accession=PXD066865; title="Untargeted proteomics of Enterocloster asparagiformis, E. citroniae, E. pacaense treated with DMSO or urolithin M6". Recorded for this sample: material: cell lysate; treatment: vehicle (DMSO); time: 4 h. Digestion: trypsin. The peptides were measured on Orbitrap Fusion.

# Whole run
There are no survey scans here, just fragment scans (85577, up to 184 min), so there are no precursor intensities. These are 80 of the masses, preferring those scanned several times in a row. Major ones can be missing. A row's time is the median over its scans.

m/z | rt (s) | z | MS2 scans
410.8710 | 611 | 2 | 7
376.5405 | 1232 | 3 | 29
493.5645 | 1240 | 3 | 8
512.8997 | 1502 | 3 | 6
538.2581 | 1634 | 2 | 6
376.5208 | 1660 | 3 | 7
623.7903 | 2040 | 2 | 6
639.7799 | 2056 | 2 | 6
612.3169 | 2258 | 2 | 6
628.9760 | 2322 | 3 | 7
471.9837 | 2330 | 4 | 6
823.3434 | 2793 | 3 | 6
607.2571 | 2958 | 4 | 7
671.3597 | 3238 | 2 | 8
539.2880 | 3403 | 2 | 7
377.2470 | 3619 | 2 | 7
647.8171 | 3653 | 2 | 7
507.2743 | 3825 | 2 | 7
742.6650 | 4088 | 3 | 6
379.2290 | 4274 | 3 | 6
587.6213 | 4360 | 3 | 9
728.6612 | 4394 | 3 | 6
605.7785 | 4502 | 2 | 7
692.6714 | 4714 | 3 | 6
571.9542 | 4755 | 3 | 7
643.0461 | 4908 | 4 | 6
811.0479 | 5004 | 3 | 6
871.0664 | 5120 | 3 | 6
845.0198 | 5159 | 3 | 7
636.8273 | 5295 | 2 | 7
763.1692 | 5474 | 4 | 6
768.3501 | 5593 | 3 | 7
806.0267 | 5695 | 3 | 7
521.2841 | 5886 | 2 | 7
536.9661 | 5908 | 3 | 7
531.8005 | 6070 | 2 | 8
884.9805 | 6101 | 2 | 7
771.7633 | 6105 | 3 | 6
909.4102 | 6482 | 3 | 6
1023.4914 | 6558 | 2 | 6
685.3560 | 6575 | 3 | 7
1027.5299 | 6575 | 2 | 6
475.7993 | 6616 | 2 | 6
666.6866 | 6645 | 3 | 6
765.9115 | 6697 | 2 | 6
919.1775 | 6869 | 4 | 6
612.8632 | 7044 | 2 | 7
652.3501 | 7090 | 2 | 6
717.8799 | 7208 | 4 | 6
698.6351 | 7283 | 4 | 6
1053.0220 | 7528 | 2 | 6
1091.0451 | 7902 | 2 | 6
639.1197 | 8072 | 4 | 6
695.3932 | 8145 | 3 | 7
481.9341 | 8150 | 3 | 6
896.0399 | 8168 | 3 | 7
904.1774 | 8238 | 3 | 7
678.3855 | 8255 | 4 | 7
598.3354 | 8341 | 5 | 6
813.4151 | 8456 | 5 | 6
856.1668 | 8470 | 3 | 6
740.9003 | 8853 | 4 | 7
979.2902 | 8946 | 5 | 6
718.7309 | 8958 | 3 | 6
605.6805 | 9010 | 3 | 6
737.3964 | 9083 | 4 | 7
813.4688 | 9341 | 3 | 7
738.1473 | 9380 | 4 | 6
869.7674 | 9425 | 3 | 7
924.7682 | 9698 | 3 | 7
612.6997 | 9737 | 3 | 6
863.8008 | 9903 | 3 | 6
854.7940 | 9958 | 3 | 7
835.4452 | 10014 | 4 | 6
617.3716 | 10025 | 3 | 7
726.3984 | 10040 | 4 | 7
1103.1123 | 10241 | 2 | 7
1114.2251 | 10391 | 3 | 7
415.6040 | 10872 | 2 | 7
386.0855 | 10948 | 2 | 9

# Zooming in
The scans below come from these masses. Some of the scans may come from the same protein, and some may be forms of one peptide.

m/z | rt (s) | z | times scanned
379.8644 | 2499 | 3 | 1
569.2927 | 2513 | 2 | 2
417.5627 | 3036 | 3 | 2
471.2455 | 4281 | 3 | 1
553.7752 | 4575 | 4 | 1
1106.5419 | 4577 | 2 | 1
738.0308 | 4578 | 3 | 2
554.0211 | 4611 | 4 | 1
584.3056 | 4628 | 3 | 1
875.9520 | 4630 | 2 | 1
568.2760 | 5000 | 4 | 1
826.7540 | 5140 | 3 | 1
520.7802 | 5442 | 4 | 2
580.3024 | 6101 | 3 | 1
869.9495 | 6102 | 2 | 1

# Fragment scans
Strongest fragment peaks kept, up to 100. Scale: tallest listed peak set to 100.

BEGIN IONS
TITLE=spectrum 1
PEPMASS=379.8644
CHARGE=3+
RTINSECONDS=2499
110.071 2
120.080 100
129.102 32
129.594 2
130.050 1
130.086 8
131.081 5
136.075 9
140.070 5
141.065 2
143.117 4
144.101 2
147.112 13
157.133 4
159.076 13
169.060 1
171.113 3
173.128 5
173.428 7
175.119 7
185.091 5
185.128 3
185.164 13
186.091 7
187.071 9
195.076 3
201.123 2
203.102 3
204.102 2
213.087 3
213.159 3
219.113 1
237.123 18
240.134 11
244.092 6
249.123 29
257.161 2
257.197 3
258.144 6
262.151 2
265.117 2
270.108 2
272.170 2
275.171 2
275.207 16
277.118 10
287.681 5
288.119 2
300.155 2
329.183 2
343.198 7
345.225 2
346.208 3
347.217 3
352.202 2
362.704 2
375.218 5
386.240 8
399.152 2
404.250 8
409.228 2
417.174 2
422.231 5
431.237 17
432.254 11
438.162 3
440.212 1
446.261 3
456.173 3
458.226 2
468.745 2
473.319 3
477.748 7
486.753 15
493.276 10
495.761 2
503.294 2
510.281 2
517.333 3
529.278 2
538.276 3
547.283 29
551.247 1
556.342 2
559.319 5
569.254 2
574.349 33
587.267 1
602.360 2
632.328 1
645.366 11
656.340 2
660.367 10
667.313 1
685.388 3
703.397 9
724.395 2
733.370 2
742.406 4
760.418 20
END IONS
Putative peptide: FETGEGLEKK
Confidence: 99%
Protein: Elongation factor Ts (tsf, A0A3E2VHR4, Enterocloster citroniae)
Assignments:
Imm-F: 120.080
y1-H2O: 129.102
y2-NH3++: 129.594
y1-NH3: 130.086
int. TG-CO: 131.081
int. TG-H2O: 141.065
int. GL-CO: 143.117
y1: 147.112
int. TG: 159.076
int. GE-H2O: 169.060
int. GL: 171.113
int. GE: 187.071
int. EK-H2O: 240.134
int. GEG: 244.092
a2: 249.123
y2-H2O: 257.197
int. EK: 258.144
int. ETG-H2O: 270.108
y2: 275.207
b2: 277.118
y5++: 287.681
int. ETG: 288.119
int. EGL: 300.155
y6-H2O++: 343.198
y6++: 352.202
y3-H2O: 386.240
y3: 404.250
b4-H2O: 417.174
y8-H2O++: 422.231
y8++: 431.237
y9-H2O++: 486.753
y9++: 495.761
y4: 517.333
y5-H2O: 556.342
y6-H2O: 685.388
y6: 703.397
y7-H2O: 742.406
y7: 760.418

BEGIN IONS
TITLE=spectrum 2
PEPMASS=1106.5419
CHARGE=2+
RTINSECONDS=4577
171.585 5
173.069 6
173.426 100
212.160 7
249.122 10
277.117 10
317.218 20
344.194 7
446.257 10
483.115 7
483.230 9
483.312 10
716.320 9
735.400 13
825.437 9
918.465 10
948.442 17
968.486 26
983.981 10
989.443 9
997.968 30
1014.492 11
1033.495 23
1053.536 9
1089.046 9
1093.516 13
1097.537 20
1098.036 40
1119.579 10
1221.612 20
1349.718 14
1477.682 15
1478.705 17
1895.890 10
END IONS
Against scan 1, this peptide measures about 1074.50 Da heavier. Recurring here: scan 1's b2. Shifted by that mass, divided by the ion's charge: scan 1's y1 to 1221.612 (y11 here), y2 to 1349.718 (y12 here), y8++ to 968.486 (y18++ here).
Putative peptide: FETGEGLEKKNEDFAAEVAK
Confidence: 90%
Protein: Elongation factor Ts (tsf, A0A3E2VHR4, Enterocloster citroniae)
Assignments:
a2: 249.122
b2: 277.117
y3: 317.218
y4: 446.257
b7-H2O: 716.320
y7: 735.400
b17++: 948.442
y18++: 968.486
b18-NH3++: 989.443
b18++: 997.968
b19++: 1033.495
y10: 1093.516
prec-H2O++: 1097.537
prec-NH3++: 1098.036
b10: 1119.579
y11: 1221.612
y12: 1349.718
b13: 1477.682
b17: 1895.890

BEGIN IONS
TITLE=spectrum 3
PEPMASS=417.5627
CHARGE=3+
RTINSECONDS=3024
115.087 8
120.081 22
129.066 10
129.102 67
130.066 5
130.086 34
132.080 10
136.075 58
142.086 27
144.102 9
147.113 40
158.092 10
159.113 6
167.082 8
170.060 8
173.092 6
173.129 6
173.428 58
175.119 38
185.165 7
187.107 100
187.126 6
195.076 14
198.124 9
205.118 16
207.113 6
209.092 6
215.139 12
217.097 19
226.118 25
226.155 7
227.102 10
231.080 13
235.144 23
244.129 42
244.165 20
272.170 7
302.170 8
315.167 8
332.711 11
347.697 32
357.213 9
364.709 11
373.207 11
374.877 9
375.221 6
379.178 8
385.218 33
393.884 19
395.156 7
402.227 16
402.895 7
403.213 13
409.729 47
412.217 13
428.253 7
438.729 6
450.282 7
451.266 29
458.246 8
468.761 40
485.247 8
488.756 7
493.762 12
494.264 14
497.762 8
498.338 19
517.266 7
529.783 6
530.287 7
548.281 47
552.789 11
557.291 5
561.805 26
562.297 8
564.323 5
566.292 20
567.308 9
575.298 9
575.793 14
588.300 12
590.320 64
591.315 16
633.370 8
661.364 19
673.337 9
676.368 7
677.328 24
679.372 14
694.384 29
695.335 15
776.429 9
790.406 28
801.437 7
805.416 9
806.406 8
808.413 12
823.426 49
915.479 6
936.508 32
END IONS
Putative peptide: unassigned

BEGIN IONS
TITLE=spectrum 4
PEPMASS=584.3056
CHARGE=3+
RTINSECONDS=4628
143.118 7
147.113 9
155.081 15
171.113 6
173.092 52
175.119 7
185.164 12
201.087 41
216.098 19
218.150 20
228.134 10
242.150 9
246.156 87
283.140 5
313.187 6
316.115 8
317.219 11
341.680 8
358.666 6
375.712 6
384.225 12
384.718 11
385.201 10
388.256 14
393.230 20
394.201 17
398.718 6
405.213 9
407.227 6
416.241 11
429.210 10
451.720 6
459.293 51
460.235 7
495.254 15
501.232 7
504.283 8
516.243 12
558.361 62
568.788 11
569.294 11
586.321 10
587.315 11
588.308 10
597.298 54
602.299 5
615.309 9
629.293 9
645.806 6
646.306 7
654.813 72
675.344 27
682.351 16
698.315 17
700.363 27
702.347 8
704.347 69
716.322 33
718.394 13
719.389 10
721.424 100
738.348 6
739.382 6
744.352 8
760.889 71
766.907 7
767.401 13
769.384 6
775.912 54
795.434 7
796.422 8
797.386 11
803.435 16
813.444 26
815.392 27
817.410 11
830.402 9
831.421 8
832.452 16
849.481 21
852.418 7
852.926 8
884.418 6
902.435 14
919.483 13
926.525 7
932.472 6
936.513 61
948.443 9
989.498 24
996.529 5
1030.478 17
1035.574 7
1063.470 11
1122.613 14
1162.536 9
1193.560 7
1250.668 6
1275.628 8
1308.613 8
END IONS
Putative peptide: AEDGKQSVSQYVAAVAK
Confidence: 99%
Protein: Elongation factor Ts (tsf, A0A3E2VHR4, Enterocloster citroniae)
Assignments:
int. VA-CO: 143.118
y1: 147.113
int. VA: 171.113
a2: 173.092
b2: 201.087
int. QS: 216.098
y2: 218.150
int. VAA: 242.150
int. AAVA: 313.187
b3: 316.115
y3: 317.219
b7++: 358.666
y4: 388.256
int. YVAA: 405.213
int. DGKQ: 429.210
b9++: 451.720
y5: 459.293
b5: 501.232
y6: 558.361
b6: 629.293
b7-H2O: 698.315
b7: 716.322
y14++: 718.394
y7: 721.424
y15-H2O++: 766.907
y15-NH3++: 767.401
y15++: 775.912
b8-H2O: 797.386
b8: 815.392
y16-H2O++: 831.421
y8-NH3: 832.452
y8: 849.481
b9-H2O: 884.418
b9: 902.435
y9-NH3: 919.483
y9: 936.513
b10: 1030.478
y10: 1035.574
y11: 1122.613
b11: 1193.560
y12: 1250.668
Probable co-eluting peptide: VQKENTIIVDGFGEKSNIDAR, charge 4, m/z 584.06; its peaks: y1 175.119, b2 228.134, y2 246.156, y5 588.308, y6 675.344, b6 700.363, y7 803.435, b7 813.444, b8 926.525, y9 989.498, y12 1308.613

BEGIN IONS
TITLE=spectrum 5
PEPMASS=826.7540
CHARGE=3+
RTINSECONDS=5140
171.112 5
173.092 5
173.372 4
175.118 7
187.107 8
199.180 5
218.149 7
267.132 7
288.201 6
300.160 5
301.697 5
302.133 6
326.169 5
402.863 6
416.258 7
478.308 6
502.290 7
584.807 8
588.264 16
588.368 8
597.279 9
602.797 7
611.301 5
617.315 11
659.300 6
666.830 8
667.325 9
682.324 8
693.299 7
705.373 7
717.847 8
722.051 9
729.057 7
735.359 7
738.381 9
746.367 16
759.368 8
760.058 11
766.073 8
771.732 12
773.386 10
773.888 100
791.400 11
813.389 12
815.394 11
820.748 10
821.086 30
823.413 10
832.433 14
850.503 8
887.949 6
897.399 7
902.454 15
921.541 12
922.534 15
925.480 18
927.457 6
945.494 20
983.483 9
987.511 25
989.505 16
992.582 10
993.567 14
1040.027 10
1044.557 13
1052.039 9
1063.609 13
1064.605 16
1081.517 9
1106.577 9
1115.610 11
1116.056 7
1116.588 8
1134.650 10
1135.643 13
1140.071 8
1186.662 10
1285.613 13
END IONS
Relative to scan 4, this peptide measures about 727.35 Da heavier. Recurring here: scan 4's b8. Moved by the same mass: that scan's y2 to 945.494 (y9 here), y3 to 1044.557 (y10 here), y4 to 1115.610 (y11 here), y5 to 1186.662 (y12 here).
Putative peptide: AEDGKQSVSQYVAAVAKEN(deam)GANIK
Confidence: 85%
Protein: Elongation factor Ts (tsf, A0A3E2VHR4, Enterocloster citroniae)
Assignments:
a2: 173.092
y5: 502.290
b11-H2O++: 588.264
b11++: 597.279
y6: 617.315
b13++: 682.324
b14++: 717.847
y7: 746.367
y22+++: 760.058
b8: 815.394
prec-H2O+++: 820.748
prec-NH3+++: 821.086
y16++: 832.433
y18++: 925.480
y9: 945.494
y19++: 989.505
y10: 1044.557
y11: 1115.610
y12: 1186.662

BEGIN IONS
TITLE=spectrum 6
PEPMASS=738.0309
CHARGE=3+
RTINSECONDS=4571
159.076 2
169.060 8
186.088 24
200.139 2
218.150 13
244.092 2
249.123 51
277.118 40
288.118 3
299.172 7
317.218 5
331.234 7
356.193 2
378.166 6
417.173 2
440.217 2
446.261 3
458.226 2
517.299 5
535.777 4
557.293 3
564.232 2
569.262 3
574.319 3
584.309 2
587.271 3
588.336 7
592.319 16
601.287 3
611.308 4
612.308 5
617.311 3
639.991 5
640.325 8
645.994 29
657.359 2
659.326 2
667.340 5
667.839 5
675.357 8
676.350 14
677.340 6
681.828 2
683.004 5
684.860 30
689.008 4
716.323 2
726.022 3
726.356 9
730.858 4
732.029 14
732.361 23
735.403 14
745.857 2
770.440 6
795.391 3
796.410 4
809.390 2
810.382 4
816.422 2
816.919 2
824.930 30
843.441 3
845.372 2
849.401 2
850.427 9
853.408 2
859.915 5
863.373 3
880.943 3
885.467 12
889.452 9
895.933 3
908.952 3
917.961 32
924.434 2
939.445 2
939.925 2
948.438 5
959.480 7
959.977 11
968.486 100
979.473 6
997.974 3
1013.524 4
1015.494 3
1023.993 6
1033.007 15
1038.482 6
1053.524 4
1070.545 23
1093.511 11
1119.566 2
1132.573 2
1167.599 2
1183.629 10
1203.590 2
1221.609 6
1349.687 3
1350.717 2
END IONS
The same neutral mass as scan 2, in a different charge state and at about the same time. Shared peaks include that scan's b17++, b18++, y3, y4, y7, y10, y11 and y18++.
Putative peptide: FETGEGLEKKNEDFAAEVAK
Confidence: 99%
Protein: Elongation factor Ts (tsf, A0A3E2VHR4, Enterocloster citroniae)
Assignments:
int. TG: 159.076
y2-H2O: 200.139
y2: 218.150
int. NE: 244.092
a2: 249.123
b2: 277.118
int. ETG: 288.118
y3: 317.218
b3: 378.166
b4-H2O: 417.173
y4: 446.261
y5: 517.299
b5: 564.232
y6: 588.336
y11++: 611.308
y17+++: 612.308
b11++: 617.311
y18+++: 645.994
y12++: 675.357
b12++: 681.828
y19+++: 689.008
b7-H2O: 716.323
prec-H2O+++: 732.029
prec-NH3+++: 732.361
y7: 735.403
y15-NH3++: 816.422
y15-NH3++ isotope: 816.919
y15++: 824.930
b8-H2O: 845.372
y8: 850.427
b8: 863.373
y16-NH3++: 880.943
y16++: 889.452
y17-H2O++: 908.952
y17++: 917.961
b17-NH3++: 939.925
b17++: 948.438
y18-H2O++: 959.480
y18-NH3++: 959.977
y18++: 968.486
y9: 979.473
b18++: 997.974
y19-H2O++: 1023.993
y19++: 1033.007
y10: 1093.511
b10: 1119.566
y11-H2O: 1203.590
y11: 1221.609

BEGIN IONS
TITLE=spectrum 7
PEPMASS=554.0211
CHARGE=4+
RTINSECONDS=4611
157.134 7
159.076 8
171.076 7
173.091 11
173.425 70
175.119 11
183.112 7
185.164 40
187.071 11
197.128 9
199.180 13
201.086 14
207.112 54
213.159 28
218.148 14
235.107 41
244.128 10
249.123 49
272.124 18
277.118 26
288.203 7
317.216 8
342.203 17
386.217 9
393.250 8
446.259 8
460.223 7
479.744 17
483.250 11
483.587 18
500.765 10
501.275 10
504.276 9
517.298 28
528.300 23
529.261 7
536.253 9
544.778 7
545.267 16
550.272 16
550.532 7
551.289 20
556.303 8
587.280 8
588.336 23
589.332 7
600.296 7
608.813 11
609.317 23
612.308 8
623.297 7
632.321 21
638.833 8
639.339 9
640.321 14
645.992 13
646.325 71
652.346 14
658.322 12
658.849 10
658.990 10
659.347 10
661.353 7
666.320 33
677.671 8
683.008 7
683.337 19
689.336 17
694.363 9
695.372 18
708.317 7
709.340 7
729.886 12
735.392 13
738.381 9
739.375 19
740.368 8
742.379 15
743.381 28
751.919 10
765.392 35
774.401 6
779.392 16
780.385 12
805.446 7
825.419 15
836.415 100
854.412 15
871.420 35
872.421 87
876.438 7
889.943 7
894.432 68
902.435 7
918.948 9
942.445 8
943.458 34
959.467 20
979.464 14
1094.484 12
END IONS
Against scan 6, this peptide measures about 0.98 Da heavier. Shared peaks include that scan's b2, y2, y3, y4, y5, y6, y7 and y9. Shifted by that mass, divided by the ion's charge: that scan's y10 to 1094.484, y15++ to 825.419, y16++ to 889.943, y18+++ to 646.325, y19+++ to 689.336.
Putative peptide: FETGEGLEKKN(deam)EDFAAEVAK
Confidence: 95%
Protein: Elongation factor Ts (tsf, A0A3E2VHR4, Enterocloster citroniae)
Assignments:
y2: 218.148
a2: 249.123
b2: 277.118
y3: 317.216
y4: 446.259
y5: 517.298
b10-H2O++: 551.289
y6: 588.336
y18+++: 646.325
y19+++: 689.336
y7: 735.392
y13++: 740.368
y15++: 825.419
y16++: 889.943
y9: 979.464
y10: 1094.484

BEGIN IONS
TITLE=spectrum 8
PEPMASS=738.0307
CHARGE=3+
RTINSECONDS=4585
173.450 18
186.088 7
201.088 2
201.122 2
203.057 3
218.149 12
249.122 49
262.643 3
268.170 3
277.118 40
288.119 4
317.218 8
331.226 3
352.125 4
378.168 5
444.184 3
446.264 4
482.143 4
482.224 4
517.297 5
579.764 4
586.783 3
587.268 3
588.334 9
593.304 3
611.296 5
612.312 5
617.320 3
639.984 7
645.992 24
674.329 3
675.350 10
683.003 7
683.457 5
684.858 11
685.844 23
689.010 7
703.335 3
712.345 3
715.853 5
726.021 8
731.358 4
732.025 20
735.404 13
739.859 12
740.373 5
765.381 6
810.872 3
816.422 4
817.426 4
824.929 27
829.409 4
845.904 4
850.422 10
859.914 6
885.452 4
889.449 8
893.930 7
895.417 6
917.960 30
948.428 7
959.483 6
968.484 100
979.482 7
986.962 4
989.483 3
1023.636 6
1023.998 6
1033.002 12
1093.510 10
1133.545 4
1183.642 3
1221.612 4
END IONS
Same precursor as scan 6 and at about the same time. The peaks in common include scan 6's y15++, y16++, y17++, y17+++, y18++, y18+++, y19++ and y19+++.
Putative peptide: FETGEGLEKKNEDFAAEVAK
Confidence: 99%
Protein: Elongation factor Ts (tsf, A0A3E2VHR4, Enterocloster citroniae)
Assignments:
int. AE: 201.088
y2-NH3: 201.122
y2: 218.149
a2: 249.122
b2: 277.118
int. ETG: 288.119
y3: 317.218
b3: 378.168
y4: 446.264
y5: 517.297
y6: 588.334
y17+++: 612.312
b11++: 617.320
y18+++: 645.992
y12++: 675.350
y19+++: 689.010
y13-NH3++: 731.358
prec-H2O+++: 732.025
y7: 735.404
y15-NH3++: 816.422
y15++: 824.929
y8: 850.422
y16++: 889.449
y17++: 917.960
b17++: 948.428
y18-H2O++: 959.483
y18++: 968.484
y9: 979.482
y19-H2O++: 1023.998
y19++: 1033.002
y10: 1093.510
y11: 1221.612

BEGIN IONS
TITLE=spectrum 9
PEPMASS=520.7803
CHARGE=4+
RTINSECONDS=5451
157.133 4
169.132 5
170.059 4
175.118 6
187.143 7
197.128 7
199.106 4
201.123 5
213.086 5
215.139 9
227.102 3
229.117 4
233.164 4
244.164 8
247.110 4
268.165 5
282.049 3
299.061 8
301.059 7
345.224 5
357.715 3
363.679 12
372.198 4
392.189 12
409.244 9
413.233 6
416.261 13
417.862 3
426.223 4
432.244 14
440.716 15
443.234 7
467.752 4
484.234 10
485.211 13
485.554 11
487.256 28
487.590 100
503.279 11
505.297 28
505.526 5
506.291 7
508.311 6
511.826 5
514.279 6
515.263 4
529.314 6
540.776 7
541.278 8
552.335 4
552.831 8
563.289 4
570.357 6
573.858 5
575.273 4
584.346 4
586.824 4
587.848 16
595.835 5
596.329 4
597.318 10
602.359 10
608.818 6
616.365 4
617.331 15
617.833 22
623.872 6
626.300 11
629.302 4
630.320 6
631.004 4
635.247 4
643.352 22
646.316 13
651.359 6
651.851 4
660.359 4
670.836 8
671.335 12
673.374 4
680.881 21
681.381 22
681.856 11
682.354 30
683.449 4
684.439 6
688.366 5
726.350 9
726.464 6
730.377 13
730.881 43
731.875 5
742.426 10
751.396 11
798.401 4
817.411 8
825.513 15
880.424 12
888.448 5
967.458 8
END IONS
Putative peptide: VNKELKETC[+58.0055]LLDQVYVK
Confidence: 90%
Protein: Elongation factor Ts (tsf, A0A3E2VHR4, Enterocloster citroniae)
Assignments:
y3: 409.244
y4: 508.311
b5: 584.346
b10++: 608.818
y6: 751.396

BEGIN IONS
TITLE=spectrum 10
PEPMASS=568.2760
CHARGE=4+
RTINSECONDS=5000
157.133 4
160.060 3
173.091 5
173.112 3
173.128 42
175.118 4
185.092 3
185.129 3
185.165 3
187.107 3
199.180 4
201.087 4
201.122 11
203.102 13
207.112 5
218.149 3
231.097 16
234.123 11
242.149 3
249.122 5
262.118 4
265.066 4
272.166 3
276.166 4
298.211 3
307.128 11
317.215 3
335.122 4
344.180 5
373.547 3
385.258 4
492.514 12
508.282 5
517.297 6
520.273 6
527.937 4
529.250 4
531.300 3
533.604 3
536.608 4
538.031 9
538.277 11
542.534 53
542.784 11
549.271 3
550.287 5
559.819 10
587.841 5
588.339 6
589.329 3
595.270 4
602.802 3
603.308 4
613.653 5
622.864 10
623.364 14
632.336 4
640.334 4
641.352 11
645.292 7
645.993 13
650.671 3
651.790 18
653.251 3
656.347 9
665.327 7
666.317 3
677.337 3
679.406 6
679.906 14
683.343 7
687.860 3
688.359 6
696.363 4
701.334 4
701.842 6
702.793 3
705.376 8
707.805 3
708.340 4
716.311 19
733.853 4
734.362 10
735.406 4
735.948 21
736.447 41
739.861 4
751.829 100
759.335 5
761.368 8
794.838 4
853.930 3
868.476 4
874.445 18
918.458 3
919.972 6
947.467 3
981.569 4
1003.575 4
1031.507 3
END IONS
Putative peptide: FETGEGLEK(cm)KNEDFAAEVAK
Confidence: 20%
Close rivals: FETGEGLEKK(cm)NEDFAAEVAK (20%)
Same sequence; the site is what is uncertain.
Protein: Elongation factor Ts (tsf, A0A3E2VHR4, Enterocloster citroniae), if the peptide is right
Assignments, assuming the first:
y2-NH3: 201.122
y2: 218.149
a2: 249.122
y3: 317.215
y5: 517.297
y6: 588.339
y11-NH3++: 602.802
y11-NH3++ isotope: 603.308
y18+++: 665.327
y19+++: 708.340
y7: 735.406
b13-H2O++: 759.335
y15++: 853.930
y16++: 918.458

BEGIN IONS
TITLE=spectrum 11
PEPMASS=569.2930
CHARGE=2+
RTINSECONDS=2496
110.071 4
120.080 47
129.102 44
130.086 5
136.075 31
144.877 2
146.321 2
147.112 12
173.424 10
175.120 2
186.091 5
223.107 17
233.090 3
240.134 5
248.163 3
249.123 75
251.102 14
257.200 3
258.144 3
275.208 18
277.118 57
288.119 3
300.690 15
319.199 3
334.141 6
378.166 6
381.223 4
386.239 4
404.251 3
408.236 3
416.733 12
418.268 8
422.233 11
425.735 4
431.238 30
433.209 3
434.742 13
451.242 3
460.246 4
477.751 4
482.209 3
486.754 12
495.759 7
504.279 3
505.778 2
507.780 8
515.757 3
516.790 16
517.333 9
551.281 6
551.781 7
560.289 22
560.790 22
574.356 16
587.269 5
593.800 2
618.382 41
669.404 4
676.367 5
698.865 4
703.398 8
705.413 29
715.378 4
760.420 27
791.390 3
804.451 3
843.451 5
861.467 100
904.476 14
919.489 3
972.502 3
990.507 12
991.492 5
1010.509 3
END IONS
Same neutral mass as scan 1, at another charge and at about the same time. Recurring here: that scan's y1, y2, y3, y4, y6, y7, y8++ and y9++.
Putative peptide: FETGEGLEKK
Confidence: 99%
Protein: Elongation factor Ts (tsf, A0A3E2VHR4, Enterocloster citroniae)
Assignments:
Imm-F: 120.080
y1-H2O: 129.102
y1-NH3: 130.086
y1: 147.112
int. EK-H2O: 240.134
a2: 249.123
y2-H2O: 257.200
int. EK: 258.144
y2: 275.208
b2: 277.118
int. ETG: 288.119
b3: 378.166
y3-H2O: 386.239
y3: 404.251
y8-H2O++: 422.233
y8++: 431.238
y9-H2O++: 486.754
y9++: 495.759
y4: 517.333
prec-H2O++: 560.289
prec-H2O++ isotope: 560.790
y5: 574.356
y6: 703.398
y7: 760.420
y8-H2O: 843.451
y8: 861.467
y9-H2O: 972.502
y9: 990.507

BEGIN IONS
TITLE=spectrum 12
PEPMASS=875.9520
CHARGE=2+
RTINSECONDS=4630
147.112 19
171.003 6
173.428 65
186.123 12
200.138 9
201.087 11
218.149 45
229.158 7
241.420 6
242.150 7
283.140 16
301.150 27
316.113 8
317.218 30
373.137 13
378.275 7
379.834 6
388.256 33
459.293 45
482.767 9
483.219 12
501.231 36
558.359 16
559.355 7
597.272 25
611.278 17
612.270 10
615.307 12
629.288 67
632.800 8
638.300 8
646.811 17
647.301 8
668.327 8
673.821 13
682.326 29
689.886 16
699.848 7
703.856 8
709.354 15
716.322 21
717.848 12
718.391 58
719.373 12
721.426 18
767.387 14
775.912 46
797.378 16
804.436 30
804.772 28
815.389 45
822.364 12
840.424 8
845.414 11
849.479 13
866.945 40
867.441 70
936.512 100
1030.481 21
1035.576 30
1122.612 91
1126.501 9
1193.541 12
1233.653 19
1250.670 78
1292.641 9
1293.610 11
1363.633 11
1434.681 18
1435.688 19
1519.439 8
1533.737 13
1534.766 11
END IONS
Same neutral mass as scan 4, at another charge and at about the same time. Recurring here: that scan's y7, y8, y9, y10, y11, y12, y14++ and y15++.
Putative peptide: AEDGKQSVSQYVAAVAK
Confidence: 99%
Protein: Elongation factor Ts (tsf, A0A3E2VHR4, Enterocloster citroniae)
Assignments:
y1: 147.112
int. GK: 186.123
y2-H2O: 200.138
b2: 201.087
y2: 218.149
int. VAA: 242.150
int. DGK: 301.150
b3: 316.113
y3: 317.218
b4: 373.137
y4: 388.256
y5: 459.293
b5-H2O: 483.219
b5: 501.231
y6: 558.359
b11++: 597.272
b6-H2O: 611.278
b6-NH3: 612.270
b6: 629.288
b12-NH3++: 638.300
b12++: 646.811
b13-NH3++: 673.821
b13++: 682.326
y13++: 689.886
b7: 716.322
b14++: 717.848
y14++: 718.391
y7: 721.426
b15++: 767.387
y15++: 775.912
b8-H2O: 797.378
b8: 815.389
y16++: 840.424
y8: 849.479
prec-H2O++: 866.945
prec-NH3++: 867.441
y9: 936.512
b10: 1030.481
y10: 1035.576
y11: 1122.612
b11: 1193.541
y12-NH3: 1233.653
y12: 1250.670
b13: 1363.633
b14: 1434.681
b14 isotope: 1435.688
b15: 1533.737

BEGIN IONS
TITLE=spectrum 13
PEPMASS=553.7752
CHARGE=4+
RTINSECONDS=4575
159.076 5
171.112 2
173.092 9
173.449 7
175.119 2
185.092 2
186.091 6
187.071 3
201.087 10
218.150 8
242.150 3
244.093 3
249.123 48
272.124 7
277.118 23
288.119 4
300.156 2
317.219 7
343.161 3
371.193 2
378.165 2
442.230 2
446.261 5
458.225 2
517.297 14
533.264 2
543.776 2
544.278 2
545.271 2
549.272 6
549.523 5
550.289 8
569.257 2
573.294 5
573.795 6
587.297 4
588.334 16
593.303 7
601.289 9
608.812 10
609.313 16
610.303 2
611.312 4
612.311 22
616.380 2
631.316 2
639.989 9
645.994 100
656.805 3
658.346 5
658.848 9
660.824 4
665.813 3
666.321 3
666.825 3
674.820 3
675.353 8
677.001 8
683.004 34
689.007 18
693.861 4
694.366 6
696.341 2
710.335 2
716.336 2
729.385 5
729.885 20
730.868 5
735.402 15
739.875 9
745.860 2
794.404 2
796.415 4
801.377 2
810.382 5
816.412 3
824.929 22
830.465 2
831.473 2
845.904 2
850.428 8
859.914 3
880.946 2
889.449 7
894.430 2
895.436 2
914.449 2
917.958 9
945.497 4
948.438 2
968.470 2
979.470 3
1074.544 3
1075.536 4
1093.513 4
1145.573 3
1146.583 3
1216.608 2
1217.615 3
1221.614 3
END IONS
The same neutral mass as scan 6, in a different charge state and at about the same time. Shared peaks include that scan's y11++, y12++, y15++, y16++, y17++, y17+++, y18+++ and y19+++.
Putative peptide: FETGEGLEKKNEDFAAEVAK
Confidence: 99%
Protein: Elongation factor Ts (tsf, A0A3E2VHR4, Enterocloster citroniae)
Assignments:
int. TG: 159.076
int. GL: 171.112
int. GE: 187.071
y2: 218.150
int. NE: 244.093
a2: 249.123
b2: 277.118
int. ETG: 288.119
int. EGL: 300.156
y3: 317.219
int. AAEV: 371.193
b3: 378.165
y4: 446.261
y5: 517.297
prec-H2O++++: 549.272
prec-H2O++++ isotope: 549.523
y15+++: 550.289
y6: 588.334
y16+++: 593.303
y11++: 611.312
y17+++: 612.311
y18+++: 645.994
y12++: 675.353
y19+++: 689.007
y13-H2O++: 730.868
y7: 735.402
y13++: 739.875
y14++: 796.415
y15-NH3++: 816.412
y15++: 824.929
y8: 850.428
y16-NH3++: 880.946
y16++: 889.449
y17++: 917.958
b17++: 948.438
y9: 979.470
y10: 1093.513
y11: 1221.614
Probable co-eluting peptide: AEAAVAAEDVDAELKR, charge 3, m/z 553.29; its peaks: y1 175.119, b2 201.087, b3 272.124, b4 343.161, b5 442.230, y5 616.380, y8 945.497, y9 1074.544, y10 1145.573, y11 1216.608

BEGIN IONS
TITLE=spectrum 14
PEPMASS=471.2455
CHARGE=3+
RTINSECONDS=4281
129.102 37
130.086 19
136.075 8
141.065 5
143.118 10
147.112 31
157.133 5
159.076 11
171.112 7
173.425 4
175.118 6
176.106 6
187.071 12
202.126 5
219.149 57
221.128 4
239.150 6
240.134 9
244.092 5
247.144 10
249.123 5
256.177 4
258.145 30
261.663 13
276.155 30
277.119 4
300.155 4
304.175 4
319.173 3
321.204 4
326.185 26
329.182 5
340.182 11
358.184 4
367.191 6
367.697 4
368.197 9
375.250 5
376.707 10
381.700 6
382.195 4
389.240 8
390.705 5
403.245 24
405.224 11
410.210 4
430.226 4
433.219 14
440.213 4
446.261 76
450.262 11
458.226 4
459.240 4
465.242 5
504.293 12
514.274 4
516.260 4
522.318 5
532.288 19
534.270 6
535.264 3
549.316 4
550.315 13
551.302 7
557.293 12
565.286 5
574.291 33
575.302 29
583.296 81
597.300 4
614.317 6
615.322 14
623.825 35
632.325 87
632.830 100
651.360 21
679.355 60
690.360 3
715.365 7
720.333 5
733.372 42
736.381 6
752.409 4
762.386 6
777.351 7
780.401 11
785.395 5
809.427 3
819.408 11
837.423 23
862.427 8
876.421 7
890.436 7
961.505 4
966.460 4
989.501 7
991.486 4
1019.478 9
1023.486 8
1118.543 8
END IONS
Putative peptide: FVRFETGEGLEK
Confidence: 99%
Protein: Elongation factor Ts (tsf, A0A3E2VHR4, Enterocloster citroniae)
Assignments:
y1-H2O: 129.102
y1-NH3: 130.086
int. TG-H2O: 141.065
int. GL-CO: 143.118
y1: 147.112
int. TG: 159.076
int. GL: 171.112
int. GE: 187.071
b3++: 202.126
a2: 219.149
int. GEG: 244.092
b2: 247.144
int. FE-CO: 249.123
int. VR: 256.177
y2-H2O: 258.145
y2: 276.155
int. FE: 277.119
int. EGL: 300.155
int. RF: 304.175
b5++: 340.182
y7-H2O++: 358.184
y7++: 367.191
a3: 375.250
b6-H2O++: 381.700
b6-NH3++: 382.195
y3: 389.240
b6++: 390.705
b3: 403.245
b7-H2O++: 410.210
int. RFE: 433.219
y4: 446.261
prec-H2O+++: 465.242
a4: 522.318
int. VRFE: 532.288
int. RFET: 534.270
b4: 550.315
y5-H2O: 557.293
y10-H2O++: 574.291
y5: 575.302
y10++: 583.296
y6-H2O: 614.317
y11-H2O++: 623.825
y6: 632.325
y11++: 632.830
a5: 651.360
b5: 679.355
y7-H2O: 715.365
y7: 733.372
a6: 752.409
b6-H2O: 762.386
b6: 780.401
a7: 809.427
b7-H2O: 819.408
b7: 837.423
b8: 966.460
b9: 1023.486

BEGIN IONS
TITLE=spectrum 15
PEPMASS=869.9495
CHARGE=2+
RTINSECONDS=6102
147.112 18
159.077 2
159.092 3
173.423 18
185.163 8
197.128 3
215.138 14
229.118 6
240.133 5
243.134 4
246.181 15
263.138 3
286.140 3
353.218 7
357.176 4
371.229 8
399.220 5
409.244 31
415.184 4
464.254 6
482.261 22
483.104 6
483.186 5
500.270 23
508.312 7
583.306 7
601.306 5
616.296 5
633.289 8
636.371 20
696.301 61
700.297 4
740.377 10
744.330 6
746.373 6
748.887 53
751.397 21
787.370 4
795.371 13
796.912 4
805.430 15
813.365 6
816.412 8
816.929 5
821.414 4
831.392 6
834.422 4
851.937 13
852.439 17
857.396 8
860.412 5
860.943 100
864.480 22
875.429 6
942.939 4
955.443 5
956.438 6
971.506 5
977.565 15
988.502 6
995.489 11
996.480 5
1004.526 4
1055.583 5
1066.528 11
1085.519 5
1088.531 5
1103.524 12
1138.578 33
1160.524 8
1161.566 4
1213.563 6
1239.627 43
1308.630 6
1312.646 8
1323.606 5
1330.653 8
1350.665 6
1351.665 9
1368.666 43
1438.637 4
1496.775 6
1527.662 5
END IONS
Against scan 9, this peptide measures about 341.21 Da lighter. Recurring here: scan 9's y3, y4 and y6. Shifted by that mass: that scan's b5 to 243.134 (b2 here).
Putative peptide: ELKETC[+58.0055]LLDQVYVK
Confidence: 90%
Protein: Elongation factor Ts (tsf, A0A3E2VHR4, Enterocloster citroniae)
Assignments:
y1: 147.112
a2: 215.138
int. LD: 229.118
b2: 243.134
y2: 246.181
int. VY: 263.138
b3-H2O: 353.218
int. LDQ: 357.176
b3: 371.229
y3: 409.244
b4-H2O: 482.261
b4: 500.270
y4: 508.312
b5-H2O: 583.306
b10++: 616.296
y5: 636.371
y12-NH3++: 740.377
b6-H2O: 744.330
y12++: 748.887
y6: 751.397
y13++: 805.430
prec-H2O++: 860.943
y7: 864.480
y8: 977.565
b8: 988.502
b9-H2O: 1085.519
b9: 1103.524
y9: 1138.578
y10: 1239.627
b11-H2O: 1312.646
b11: 1330.653
y11-H2O: 1350.665
y11-H2O isotope: 1351.665
y11: 1368.666
y12: 1496.775

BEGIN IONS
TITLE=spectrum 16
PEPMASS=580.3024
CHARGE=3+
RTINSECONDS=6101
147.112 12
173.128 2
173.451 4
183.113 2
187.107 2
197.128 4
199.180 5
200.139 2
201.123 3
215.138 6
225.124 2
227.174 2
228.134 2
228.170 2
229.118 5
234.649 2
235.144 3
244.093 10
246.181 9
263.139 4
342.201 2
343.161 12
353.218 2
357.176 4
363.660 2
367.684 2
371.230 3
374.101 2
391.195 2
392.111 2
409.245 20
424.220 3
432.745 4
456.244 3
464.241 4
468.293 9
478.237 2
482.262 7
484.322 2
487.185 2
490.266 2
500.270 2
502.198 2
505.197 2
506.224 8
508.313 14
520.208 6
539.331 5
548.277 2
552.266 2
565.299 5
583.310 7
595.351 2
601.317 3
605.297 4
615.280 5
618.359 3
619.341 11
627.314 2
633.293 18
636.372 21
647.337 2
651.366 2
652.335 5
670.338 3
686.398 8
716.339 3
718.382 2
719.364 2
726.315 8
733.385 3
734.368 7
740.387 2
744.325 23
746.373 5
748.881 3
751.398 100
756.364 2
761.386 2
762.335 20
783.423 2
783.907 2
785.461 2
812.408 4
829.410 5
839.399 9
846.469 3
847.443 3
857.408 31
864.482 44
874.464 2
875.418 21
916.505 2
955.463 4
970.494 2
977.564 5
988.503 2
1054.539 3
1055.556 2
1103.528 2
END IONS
Same neutral mass as scan 15, at another charge and at about the same time. Shared peaks include that scan's y2, y3, y4, y5, y6, y7, y8 and y12++.
Putative peptide: ELKETC[+58.0055]LLDQVYVK
Confidence: 90%
Protein: Elongation factor Ts (tsf, A0A3E2VHR4, Enterocloster citroniae)
Assignments:
y1: 147.112
int. LL-CO: 199.180
int. QV-CO: 200.139
int. LD-CO: 201.123
a2: 215.138
b2-H2O: 225.124
int. LL: 227.174
int. QV: 228.134
y2-H2O: 228.170
int. LD: 229.118
int. VY-CO: 235.144
int. DQ: 244.093
y2: 246.181
int. VY: 263.139
int. LLD: 342.201
int. DQV: 343.161
b3-H2O: 353.218
int. LDQ: 357.176
b3: 371.230
int. ETC[+58.0055]-H2O: 374.101
int. QVY: 391.195
int. ETC[+58.0055]: 392.111
y3: 409.245
y7++: 432.745
int. LDQV: 456.244
b4-H2O: 482.262
int. QVYV: 490.266
b4: 500.270
int. ETC[+58.0055]L: 505.197
int. DQVY: 506.224
y4: 508.313
int. KETC[+58.0055]: 520.208
b9++: 552.266
b5-H2O: 583.310
b5: 601.317
y5-NH3: 619.341
y5: 636.372
y6-H2O: 733.385
y6-NH3: 734.368
b6-H2O: 744.325
y12++: 748.881
y6: 751.398
b6: 762.335
y7-H2O: 846.469
b7-H2O: 857.408
y7: 864.482
b7: 875.418
b8-H2O: 970.494
y8: 977.564
b8: 988.503
b9: 1103.528

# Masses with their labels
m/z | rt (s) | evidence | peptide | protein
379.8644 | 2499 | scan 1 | FETGEGLEKK | tsf
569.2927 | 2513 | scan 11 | FETGEGLEKK | tsf
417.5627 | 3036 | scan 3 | not assigned | -
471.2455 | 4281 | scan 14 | FVRFETGEGLEK | tsf
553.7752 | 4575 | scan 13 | FETGEGLEKKNEDFAAEVAK | tsf
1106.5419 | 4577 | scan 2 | FETGEGLEKKNEDFAAEVAK | tsf
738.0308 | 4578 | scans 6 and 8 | FETGEGLEKKNEDFAAEVAK | tsf
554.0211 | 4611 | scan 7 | FETGEGLEKKN(deam)EDFAAEVAK | tsf
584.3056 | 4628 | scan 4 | AEDGKQSVSQYVAAVAK | tsf
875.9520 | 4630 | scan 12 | AEDGKQSVSQYVAAVAK | tsf
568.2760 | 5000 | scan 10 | FETGEGLEK(cm)KNEDFAAEVAK (only a guess) | tsf, if the peptide is right
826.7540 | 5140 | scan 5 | AEDGKQSVSQYVAAVAKEN(deam)GANIK | tsf
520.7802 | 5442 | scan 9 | VNKELKETC[+58.0055]LLDQVYVK | tsf
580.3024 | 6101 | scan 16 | ELKETC[+58.0055]LLDQVYVK | tsf
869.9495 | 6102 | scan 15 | ELKETC[+58.0055]LLDQVYVK | tsf

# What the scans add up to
- Scans 1, 2, 4, 5, 6, 7, 8, 9, 11, 12, 13, 14, 15 and 16: 7 peptides of Elongation factor Ts (tsf, A0A3E2VHR4, Enterocloster citroniae). These scans cover residues 241-281 and 285-307 of its 311 residues. Scan 10 may belong here too.